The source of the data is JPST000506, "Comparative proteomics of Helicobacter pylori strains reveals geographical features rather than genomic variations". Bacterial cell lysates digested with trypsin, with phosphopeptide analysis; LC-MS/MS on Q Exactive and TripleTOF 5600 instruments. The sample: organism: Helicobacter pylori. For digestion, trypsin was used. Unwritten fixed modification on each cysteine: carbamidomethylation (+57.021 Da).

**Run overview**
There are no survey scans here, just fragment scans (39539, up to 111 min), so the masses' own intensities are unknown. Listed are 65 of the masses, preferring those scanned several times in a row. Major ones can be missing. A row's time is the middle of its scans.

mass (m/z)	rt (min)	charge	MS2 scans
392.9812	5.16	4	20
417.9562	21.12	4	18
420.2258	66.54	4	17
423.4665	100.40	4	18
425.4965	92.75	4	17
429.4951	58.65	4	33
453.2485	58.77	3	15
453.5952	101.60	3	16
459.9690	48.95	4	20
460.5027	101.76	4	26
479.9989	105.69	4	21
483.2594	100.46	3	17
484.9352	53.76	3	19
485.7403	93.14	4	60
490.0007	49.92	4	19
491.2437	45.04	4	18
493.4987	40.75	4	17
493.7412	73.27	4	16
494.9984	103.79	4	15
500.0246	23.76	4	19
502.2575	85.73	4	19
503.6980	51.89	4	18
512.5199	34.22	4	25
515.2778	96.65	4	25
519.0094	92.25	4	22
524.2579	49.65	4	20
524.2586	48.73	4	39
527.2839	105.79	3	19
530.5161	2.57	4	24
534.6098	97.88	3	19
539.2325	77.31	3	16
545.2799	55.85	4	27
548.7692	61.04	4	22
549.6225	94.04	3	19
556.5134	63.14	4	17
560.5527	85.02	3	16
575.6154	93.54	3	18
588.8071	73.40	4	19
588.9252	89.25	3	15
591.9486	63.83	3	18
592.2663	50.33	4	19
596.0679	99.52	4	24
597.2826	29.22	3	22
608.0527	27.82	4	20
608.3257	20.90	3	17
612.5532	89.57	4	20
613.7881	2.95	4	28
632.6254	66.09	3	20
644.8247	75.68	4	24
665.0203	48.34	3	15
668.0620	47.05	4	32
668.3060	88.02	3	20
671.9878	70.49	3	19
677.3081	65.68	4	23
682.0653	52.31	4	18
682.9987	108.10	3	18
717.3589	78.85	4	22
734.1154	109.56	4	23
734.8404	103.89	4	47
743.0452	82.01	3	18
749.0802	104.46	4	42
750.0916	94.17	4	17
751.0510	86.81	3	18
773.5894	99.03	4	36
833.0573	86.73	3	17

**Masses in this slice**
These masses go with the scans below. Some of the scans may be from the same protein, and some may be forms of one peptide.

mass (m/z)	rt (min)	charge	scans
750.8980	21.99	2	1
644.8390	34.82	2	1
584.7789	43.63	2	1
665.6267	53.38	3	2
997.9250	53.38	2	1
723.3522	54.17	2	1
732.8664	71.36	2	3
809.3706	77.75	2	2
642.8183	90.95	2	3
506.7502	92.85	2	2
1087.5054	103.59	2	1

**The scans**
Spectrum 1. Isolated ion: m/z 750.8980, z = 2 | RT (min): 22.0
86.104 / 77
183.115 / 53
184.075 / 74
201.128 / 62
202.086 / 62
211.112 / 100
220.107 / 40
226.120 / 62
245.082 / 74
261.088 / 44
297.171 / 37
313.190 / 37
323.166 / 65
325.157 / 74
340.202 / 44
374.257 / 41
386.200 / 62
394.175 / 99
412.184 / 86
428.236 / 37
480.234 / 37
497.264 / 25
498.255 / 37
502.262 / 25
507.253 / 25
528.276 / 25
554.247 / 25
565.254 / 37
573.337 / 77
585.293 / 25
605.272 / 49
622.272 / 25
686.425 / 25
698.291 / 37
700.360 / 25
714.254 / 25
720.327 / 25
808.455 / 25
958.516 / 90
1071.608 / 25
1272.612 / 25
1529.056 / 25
Possible sequences: {"EVNSLGSQIAQINK": 0.90}
Protein: a variant or close relative of Flagellar hook-associated protein 1 (B0X41_06555, A0AB36KAS1)
Ions assigned: a2 = 201.128, b2-H2O = 211.112, internal QIA = 313.190, b3-H2O = 325.157, internal LGSQ = 386.200, b4-H2O = 412.184, y5 = 573.337, y6 = 686.425, y9 = 958.516, y10 = 1071.608

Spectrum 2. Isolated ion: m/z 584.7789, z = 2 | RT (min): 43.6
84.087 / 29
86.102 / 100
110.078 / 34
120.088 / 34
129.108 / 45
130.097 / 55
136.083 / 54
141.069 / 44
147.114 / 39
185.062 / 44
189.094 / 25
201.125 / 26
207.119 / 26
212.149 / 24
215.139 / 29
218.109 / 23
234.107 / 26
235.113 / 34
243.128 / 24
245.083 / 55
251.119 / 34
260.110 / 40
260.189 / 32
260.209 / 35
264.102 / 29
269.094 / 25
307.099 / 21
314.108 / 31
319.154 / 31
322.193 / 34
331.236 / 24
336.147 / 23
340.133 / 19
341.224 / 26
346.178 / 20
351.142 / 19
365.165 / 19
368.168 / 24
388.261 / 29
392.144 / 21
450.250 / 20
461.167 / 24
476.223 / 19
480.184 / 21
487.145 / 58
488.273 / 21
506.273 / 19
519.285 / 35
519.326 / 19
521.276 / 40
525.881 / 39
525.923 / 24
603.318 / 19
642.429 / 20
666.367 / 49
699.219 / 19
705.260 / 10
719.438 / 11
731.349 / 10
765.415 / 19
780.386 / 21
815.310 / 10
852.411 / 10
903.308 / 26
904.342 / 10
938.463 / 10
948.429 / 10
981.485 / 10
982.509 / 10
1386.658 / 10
Possible sequences: {"DNGTNFMGALK at M+1": 0.50, "DN[+0.9840]GTNFMGALK": 0.40}
The extra dalton could be deamidation or an isotope peak.
Protein: Flagellar hook-associated protein 1 (B0X41_06555, A0AB36KAS1)
Ions assigned (first sequence): y1 = 147.114, y2 = 260.189, b3-H2O = 269.094, y3 = 331.236, y4 = 388.261, y5 = 519.285, y6 = 666.367, y7 = 780.386, y9 = 938.463

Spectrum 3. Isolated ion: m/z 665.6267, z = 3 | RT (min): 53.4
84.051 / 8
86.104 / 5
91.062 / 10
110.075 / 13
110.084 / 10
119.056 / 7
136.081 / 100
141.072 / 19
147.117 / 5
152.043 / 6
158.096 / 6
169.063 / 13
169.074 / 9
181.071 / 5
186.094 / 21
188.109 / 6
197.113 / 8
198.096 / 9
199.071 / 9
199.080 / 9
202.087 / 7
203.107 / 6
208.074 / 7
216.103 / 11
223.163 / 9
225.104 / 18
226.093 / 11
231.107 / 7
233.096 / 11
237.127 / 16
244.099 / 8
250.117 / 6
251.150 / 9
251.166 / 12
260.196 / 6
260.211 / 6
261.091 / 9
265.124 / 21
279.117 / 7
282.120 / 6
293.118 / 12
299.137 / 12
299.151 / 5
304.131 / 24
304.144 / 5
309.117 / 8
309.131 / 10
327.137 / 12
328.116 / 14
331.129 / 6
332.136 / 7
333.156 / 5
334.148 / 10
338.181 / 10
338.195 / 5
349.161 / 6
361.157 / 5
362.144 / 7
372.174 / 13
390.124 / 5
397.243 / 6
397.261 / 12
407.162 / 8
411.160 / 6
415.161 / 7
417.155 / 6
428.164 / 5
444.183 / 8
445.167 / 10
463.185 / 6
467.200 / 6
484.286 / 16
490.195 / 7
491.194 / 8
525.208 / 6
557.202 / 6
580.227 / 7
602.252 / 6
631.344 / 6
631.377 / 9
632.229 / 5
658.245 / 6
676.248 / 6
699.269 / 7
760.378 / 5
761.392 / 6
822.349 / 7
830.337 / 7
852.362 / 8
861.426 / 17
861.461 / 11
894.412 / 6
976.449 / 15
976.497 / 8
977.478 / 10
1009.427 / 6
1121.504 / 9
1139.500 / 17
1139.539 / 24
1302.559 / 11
Possible sequences: {"ANYENTYYDTEFSHLK": 0.99}
Protein: Flagellar hook-associated protein 1 (B0X41_06555, A0AB36KAS1)
Ions assigned: immonium H = 110.075, y1 = 147.117, a2 = 158.096, b2-NH3 = 169.063, b2 = 186.094, y2 = 260.196, b3-H2O = 331.129, b3-NH3 = 332.136, b3 = 349.161, y3 = 397.261, y4 = 484.286, y5 = 631.344, b6-NH3 = 676.248, y6 = 760.378, y7 = 861.461, y8 = 976.497, y9-H2O = 1121.504, y9 = 1139.539, y10 = 1302.559

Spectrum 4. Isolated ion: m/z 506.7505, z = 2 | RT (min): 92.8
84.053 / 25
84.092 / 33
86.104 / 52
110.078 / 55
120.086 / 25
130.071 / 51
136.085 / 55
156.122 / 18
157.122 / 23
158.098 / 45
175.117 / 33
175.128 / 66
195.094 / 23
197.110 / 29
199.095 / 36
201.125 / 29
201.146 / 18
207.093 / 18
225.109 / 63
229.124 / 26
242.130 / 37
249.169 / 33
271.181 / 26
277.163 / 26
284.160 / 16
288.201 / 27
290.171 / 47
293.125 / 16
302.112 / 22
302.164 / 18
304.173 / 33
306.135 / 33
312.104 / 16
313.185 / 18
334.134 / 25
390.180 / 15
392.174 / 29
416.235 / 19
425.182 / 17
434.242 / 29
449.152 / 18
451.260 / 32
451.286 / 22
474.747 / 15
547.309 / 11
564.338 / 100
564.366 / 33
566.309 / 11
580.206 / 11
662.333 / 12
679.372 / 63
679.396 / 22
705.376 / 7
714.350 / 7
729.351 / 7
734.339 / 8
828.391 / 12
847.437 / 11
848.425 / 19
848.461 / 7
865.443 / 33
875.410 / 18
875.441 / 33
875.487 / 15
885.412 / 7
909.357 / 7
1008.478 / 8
Possible sequences: {"M[+15.9949]WDLYLR": 0.99}
Protein: Cyclopropane fatty acid synthase (cfaS, A0AAW8XGQ5)
Ions assigned: y1-NH3 = 158.098, y1 = 175.117, y2-NH3 = 271.181, y2 = 288.201, a2 = 306.135, internal DLY = 392.174, y3-NH3 = 434.242, b3 = 449.152, y3 = 451.260, precursor-CH4SO²⁺ = 474.747, y4-NH3 = 547.309, y4 = 564.338, y5-NH3 = 662.333, y5 = 679.372, y6-H2O = 847.437, y6-NH3 = 848.425, y6 = 865.443

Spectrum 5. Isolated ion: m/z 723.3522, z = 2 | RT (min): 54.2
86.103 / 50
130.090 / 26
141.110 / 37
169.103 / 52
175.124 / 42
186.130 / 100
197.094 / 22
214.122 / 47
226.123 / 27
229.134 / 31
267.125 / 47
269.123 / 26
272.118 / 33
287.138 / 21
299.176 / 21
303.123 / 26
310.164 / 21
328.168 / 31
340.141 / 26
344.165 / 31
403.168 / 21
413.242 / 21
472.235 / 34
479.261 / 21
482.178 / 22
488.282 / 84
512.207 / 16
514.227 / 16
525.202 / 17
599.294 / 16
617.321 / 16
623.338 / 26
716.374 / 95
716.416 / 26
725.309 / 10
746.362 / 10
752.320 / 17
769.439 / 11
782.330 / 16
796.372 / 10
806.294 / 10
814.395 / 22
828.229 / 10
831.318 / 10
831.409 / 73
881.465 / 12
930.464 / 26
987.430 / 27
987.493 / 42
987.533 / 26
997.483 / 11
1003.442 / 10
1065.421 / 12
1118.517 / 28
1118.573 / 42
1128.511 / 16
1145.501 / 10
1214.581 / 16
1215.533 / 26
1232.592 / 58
Possible sequences: {"NVNMGVDVEAIER": 0.99}
Protein: Flagellar hook-associated protein 1 (B0X41_06555, A0AB36KAS1)
Ions assigned: y1 = 175.124, a2 = 186.130, b2-NH3 = 197.094, b2 = 214.122, y2-NH3 = 287.138, b3 = 328.168, internal MGVD = 403.168, internal VEAI = 413.242, y4 = 488.282, y5-H2O = 599.294, y5 = 617.321, y6 = 716.374, y7-NH3 = 814.395, y7 = 831.409, y8 = 930.464, y9 = 987.493, y10 = 1118.573, y11-H2O = 1214.581, y11-NH3 = 1215.533, y11 = 1232.592

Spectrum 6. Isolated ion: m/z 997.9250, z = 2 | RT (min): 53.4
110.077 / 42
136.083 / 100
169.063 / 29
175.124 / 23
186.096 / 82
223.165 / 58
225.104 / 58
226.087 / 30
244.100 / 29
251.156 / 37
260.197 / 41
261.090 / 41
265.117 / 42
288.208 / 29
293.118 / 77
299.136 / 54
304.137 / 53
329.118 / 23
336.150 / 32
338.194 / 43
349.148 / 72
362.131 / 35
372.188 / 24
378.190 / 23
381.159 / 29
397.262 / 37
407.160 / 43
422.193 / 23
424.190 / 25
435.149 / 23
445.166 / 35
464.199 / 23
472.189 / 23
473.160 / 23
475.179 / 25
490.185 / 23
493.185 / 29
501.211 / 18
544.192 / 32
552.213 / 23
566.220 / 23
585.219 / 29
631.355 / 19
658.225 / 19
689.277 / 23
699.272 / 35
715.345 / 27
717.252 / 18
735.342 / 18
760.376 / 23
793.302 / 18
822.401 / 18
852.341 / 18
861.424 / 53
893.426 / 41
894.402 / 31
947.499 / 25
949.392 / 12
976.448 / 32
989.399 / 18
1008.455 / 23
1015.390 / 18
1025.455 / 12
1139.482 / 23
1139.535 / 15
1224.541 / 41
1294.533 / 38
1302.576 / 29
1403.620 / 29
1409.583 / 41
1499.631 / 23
Same neutral mass as scan 3, in a different charge state and at about the same time. The peaks in common include that scan's y2, y3, y5, y6, y9 and y10.
Possible sequences: {"ANYENTYYDTEFSHLK": 0.99}
Protein: Flagellar hook-associated protein 1 (B0X41_06555, A0AB36KAS1)
Ions assigned: b2-NH3 = 169.063, y2 = 260.197, b3 = 349.148, y3 = 397.262, y5 = 631.355, y6 = 760.376, y7 = 861.424, y8 = 976.448, precursor-NH3²⁺ = 989.399, y9 = 1139.535, y10 = 1302.576, y11 = 1403.620, y12-H2O = 1499.631

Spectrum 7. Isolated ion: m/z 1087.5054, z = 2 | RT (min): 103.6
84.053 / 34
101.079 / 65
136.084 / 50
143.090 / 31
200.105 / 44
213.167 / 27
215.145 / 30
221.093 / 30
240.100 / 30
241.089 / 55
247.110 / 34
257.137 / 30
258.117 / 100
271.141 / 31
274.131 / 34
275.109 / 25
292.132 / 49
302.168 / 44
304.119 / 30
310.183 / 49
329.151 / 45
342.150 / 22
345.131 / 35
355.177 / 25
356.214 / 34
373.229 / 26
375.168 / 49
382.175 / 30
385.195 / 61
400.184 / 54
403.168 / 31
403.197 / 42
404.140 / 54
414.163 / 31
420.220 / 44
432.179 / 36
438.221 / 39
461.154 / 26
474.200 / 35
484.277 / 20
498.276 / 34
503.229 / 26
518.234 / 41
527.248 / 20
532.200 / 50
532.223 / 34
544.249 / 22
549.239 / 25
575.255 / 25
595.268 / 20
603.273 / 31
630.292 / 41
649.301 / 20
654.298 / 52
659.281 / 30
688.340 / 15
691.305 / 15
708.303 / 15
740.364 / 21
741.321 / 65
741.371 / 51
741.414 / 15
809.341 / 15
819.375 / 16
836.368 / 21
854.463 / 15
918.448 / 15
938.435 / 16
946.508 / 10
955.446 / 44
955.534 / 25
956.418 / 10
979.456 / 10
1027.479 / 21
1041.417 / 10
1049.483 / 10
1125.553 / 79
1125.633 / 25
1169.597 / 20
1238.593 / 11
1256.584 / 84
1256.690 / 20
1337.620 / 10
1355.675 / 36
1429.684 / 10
Possible sequences: {"AAQEYGAQVMGITISSEQYK": 0.99}
Protein: Cyclopropane fatty acid synthase (cfaS, A0AAW8XGQ5)
Ions assigned: b3 = 271.141, internal YGA = 292.132, internal TIS = 302.168, y2 = 310.183, b4-H2O = 382.175, b4 = 400.184, internal MGIT = 403.197, y3-H2O = 420.220, y3 = 438.221, y5 = 654.298, b7 = 691.305, y6 = 741.321, b8 = 819.375, b9 = 918.448, y8-NH3 = 938.435, y8 = 955.446, b10 = 1049.483, y10 = 1125.553, y11-H2O = 1238.593, y11 = 1256.584, y12 = 1355.675

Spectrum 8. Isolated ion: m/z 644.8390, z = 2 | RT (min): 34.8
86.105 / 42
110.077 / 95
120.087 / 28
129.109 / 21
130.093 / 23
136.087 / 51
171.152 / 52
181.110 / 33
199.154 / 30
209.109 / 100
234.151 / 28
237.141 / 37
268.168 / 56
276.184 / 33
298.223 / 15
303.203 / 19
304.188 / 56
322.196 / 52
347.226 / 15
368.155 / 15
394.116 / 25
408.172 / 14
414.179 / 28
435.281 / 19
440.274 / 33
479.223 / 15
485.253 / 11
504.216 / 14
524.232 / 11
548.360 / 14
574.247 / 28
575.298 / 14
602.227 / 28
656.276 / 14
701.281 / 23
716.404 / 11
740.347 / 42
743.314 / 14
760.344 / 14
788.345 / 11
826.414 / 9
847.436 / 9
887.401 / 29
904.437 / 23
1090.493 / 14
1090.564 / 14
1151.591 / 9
Possible sequences: {"VVSVGMFEHVGK": 0.90}
Protein: Cyclopropane fatty acid synthase (cfaS, A0AAW8XGQ5)
Ions assigned: y1-H2O = 129.109, a2 = 171.152, y4 = 440.274, y7 = 847.436, y10 = 1090.564

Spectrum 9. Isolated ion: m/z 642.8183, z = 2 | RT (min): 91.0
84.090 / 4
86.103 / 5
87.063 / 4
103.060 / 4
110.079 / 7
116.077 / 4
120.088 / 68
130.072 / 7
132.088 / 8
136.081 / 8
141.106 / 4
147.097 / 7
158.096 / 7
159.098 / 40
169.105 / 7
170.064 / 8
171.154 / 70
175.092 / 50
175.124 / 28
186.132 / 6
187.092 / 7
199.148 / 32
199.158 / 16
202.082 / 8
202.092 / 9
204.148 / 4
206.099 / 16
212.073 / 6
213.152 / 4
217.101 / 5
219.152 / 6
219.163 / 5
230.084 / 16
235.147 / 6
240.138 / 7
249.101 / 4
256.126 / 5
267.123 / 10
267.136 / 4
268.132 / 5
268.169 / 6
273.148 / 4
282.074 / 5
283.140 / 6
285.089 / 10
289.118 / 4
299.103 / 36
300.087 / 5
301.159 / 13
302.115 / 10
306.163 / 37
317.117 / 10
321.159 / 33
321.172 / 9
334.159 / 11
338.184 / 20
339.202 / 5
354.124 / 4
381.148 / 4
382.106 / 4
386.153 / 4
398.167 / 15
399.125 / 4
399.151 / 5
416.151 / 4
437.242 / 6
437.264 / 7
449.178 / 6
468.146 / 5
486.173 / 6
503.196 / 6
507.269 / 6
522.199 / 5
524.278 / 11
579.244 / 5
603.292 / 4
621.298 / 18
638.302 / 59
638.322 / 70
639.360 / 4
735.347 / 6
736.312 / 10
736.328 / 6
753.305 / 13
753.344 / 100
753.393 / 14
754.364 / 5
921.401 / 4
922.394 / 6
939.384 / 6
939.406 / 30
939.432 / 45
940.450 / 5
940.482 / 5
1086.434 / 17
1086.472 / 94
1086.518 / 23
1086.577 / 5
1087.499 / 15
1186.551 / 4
Possible sequences: {"VVFWDNSVYR": 0.99}
Protein: Cyclopropane fatty acid synthase (cfaS, A0AAW8XGQ5)
Ions assigned: y1-NH3 = 158.096, a2 = 171.154, y1 = 175.124, b2 = 199.148, y2-NH3 = 321.159, y2 = 338.184, internal WDN = 416.151, y3 = 437.242, internal FWD = 449.178, y4-NH3 = 507.269, y4 = 524.278, y5-NH3 = 621.298, y5 = 638.322, y6-H2O = 735.347, y6-NH3 = 736.328, y6 = 753.344, y7-H2O = 921.401, y7-NH3 = 922.394, y7 = 939.432, y7+i = 940.450, y8 = 1086.518

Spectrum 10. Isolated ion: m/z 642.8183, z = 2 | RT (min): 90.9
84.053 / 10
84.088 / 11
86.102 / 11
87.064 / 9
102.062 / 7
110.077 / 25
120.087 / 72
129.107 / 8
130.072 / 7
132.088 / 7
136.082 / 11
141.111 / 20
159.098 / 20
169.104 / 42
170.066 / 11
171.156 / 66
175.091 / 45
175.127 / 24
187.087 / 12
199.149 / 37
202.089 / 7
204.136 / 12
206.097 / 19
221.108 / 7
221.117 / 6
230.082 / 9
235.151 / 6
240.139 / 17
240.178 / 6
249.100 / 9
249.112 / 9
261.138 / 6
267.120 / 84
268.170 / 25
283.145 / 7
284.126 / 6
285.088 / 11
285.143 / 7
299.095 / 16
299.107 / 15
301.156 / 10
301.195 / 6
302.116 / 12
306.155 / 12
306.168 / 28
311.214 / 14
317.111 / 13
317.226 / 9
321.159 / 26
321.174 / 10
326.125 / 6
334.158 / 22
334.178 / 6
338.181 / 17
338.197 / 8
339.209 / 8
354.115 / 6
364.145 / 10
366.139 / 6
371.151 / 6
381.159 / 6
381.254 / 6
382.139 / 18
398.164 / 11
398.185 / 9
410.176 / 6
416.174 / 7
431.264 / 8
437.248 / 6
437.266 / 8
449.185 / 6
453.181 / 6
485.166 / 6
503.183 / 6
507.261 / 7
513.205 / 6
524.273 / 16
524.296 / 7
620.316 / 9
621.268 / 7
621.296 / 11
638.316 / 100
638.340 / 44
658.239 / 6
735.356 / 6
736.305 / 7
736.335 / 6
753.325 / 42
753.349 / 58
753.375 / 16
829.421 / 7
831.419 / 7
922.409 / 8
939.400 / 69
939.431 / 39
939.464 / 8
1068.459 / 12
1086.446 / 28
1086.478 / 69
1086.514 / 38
The same precursor as scan 9 and at about the same time. Shared peaks include scan 9's b2, y2, y3, y4, y5, y6, y7 and y8.
Possible sequences: {"VVFWDNSVYR": 0.99}
Protein: Cyclopropane fatty acid synthase (cfaS, A0AAW8XGQ5)
Ions assigned: b2 = 199.149, internal DNS-H2O = 299.095, internal DNS = 317.111, y2-NH3 = 321.159, y2 = 338.181, internal DNSV = 416.174, y3 = 437.248, internal FWD = 449.185, internal WDNS = 503.183, y4-NH3 = 507.261, y4 = 524.273, y5-H2O = 620.316, y5-NH3 = 621.296, y5 = 638.316, y6-H2O = 735.356, y6-NH3 = 736.335, y6 = 753.349, y7-NH3 = 922.409, y7 = 939.431, y8-H2O = 1068.459, y8 = 1086.514

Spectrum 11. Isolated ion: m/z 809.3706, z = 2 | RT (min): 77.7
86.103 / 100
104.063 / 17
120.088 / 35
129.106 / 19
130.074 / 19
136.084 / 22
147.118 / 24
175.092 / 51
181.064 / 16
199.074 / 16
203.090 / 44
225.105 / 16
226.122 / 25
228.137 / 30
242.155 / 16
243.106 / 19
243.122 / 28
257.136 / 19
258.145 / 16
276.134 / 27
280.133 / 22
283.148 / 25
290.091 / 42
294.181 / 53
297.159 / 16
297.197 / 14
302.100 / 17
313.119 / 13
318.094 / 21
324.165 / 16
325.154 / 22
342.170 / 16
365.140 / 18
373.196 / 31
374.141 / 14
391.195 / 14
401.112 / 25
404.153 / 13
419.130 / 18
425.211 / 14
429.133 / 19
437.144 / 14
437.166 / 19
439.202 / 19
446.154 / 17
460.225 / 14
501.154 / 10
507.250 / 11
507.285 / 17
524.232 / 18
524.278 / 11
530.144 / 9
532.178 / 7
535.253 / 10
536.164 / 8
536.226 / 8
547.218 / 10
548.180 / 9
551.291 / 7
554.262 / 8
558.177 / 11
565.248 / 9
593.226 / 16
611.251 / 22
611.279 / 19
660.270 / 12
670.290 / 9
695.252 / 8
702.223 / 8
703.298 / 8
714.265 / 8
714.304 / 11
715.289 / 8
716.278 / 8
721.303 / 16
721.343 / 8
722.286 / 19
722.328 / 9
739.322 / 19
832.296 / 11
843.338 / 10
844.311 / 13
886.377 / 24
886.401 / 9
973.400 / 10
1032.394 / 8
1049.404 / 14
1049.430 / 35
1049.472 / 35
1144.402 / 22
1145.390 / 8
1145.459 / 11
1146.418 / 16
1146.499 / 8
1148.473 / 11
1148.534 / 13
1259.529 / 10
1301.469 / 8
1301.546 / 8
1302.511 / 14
Possible sequences: {"GGLNQVYFQSDDFK": 0.99}
Protein: Flagellar hook-associated protein 1 (B0X41_06555, A0AB36KAS1)
Ions assigned: y1-H2O = 129.106, y1 = 147.118, b3 = 228.137, y2 = 294.181, b4-H2O = 324.165, b4-NH3 = 325.154, b4 = 342.170, y3-H2O = 391.195, y4 = 524.232, b6-H2O = 551.291, y5 = 611.279, y6-H2O = 721.303, y6-NH3 = 722.286, y6 = 739.322, y7 = 886.401, y8-NH3 = 1032.394, y8 = 1049.472, y9 = 1148.534, y10-NH3 = 1259.529
Likely also present: MAIGVGDEECEFMK (2+, m/z 808.33): b2 = 203.090, b4 = 373.196, y4 = 554.262, y5 = 714.304, y6 = 843.338

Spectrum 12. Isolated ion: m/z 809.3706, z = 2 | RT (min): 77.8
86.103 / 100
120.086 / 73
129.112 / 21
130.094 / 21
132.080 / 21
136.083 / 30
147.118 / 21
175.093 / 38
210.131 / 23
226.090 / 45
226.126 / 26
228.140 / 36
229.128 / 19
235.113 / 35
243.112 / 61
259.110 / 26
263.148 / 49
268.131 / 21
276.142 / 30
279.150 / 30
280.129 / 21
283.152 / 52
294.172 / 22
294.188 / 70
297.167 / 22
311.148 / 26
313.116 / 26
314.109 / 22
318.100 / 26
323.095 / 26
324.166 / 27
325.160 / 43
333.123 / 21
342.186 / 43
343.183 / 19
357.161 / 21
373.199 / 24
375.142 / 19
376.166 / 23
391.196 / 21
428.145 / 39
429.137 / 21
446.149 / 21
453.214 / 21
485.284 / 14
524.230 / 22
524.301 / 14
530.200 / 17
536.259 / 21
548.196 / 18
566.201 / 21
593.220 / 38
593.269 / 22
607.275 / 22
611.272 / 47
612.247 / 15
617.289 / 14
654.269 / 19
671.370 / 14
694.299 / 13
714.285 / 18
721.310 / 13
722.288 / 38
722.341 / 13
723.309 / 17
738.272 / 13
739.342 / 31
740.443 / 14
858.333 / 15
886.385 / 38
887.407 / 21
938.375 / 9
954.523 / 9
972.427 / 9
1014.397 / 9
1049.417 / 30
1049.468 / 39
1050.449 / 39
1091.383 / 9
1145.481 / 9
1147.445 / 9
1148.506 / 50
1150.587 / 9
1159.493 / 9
Same precursor as scan 11 and at about the same time. Shared peaks include that scan's b3, y1, y2, y4, y5, y7 and y8.
Possible sequences: {"GGLNQVYFQSDDFK": 0.99}
Protein: Flagellar hook-associated protein 1 (B0X41_06555, A0AB36KAS1)
Ions assigned: y1 = 147.118, b3-H2O = 210.131, b3 = 228.140, y2 = 294.188, internal SDD = 318.100, b4-H2O = 324.166, b4-NH3 = 325.160, b4 = 342.186, y3-H2O = 391.196, b5-NH3 = 453.214, y4 = 524.230, y5-H2O = 593.269, y5 = 611.272, y6-H2O = 721.310, y6-NH3 = 722.288, y6 = 739.342, y7 = 886.385, y8 = 1049.468, y9 = 1148.506

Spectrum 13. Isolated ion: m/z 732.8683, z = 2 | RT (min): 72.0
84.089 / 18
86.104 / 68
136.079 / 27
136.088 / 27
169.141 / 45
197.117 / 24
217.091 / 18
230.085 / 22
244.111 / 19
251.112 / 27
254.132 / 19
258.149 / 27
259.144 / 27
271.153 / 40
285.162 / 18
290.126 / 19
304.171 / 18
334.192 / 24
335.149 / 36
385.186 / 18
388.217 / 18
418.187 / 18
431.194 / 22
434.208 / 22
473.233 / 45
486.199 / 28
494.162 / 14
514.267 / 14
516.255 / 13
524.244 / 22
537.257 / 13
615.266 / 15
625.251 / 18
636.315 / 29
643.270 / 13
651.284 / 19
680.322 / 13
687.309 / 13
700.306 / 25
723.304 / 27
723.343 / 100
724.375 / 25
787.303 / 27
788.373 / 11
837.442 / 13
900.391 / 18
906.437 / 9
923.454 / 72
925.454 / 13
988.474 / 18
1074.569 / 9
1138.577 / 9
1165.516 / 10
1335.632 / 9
Possible sequences: no peptide assigned

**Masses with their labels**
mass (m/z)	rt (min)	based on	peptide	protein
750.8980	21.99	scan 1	EVNSLGSQIAQINK	a variant or close relative of Flagellar hook-associated protein 1 (A0AB36KAS1)
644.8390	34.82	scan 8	VVSVGMFEHVGK	cfaS
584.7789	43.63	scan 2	DNGTNFMGALK at M+1 (uncertain)	Flagellar hook-associated protein 1 (A0AB36KAS1)
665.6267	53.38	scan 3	ANYENTYYDTEFSHLK	Flagellar hook-associated protein 1 (A0AB36KAS1)
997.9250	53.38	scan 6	ANYENTYYDTEFSHLK	Flagellar hook-associated protein 1 (A0AB36KAS1)
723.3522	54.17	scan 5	NVNMGVDVEAIER	Flagellar hook-associated protein 1 (A0AB36KAS1)
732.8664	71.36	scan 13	not assigned	-
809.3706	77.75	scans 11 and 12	GGLNQVYFQSDDFK	Flagellar hook-associated protein 1 (A0AB36KAS1)
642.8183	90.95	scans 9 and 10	VVFWDNSVYR	cfaS
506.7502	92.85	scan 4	M[+15.9949]WDLYLR	cfaS
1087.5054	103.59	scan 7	AAQEYGAQVMGITISSEQYK	cfaS

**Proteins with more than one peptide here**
- Scans 1, 2, 3, 5, 6, 11 and 12: 5 peptides of Flagellar hook-associated protein 1 (B0X41_06555, A0AB36KAS1) or of its close relatives.
- Scans 4, 7, 8, 9 and 10: 4 peptides of Cyclopropane fatty acid synthase (cfaS, A0AAW8XGQ5). These scans cover residues 21-30, 179-198, 233-244 and 348-354 of its 389 residues.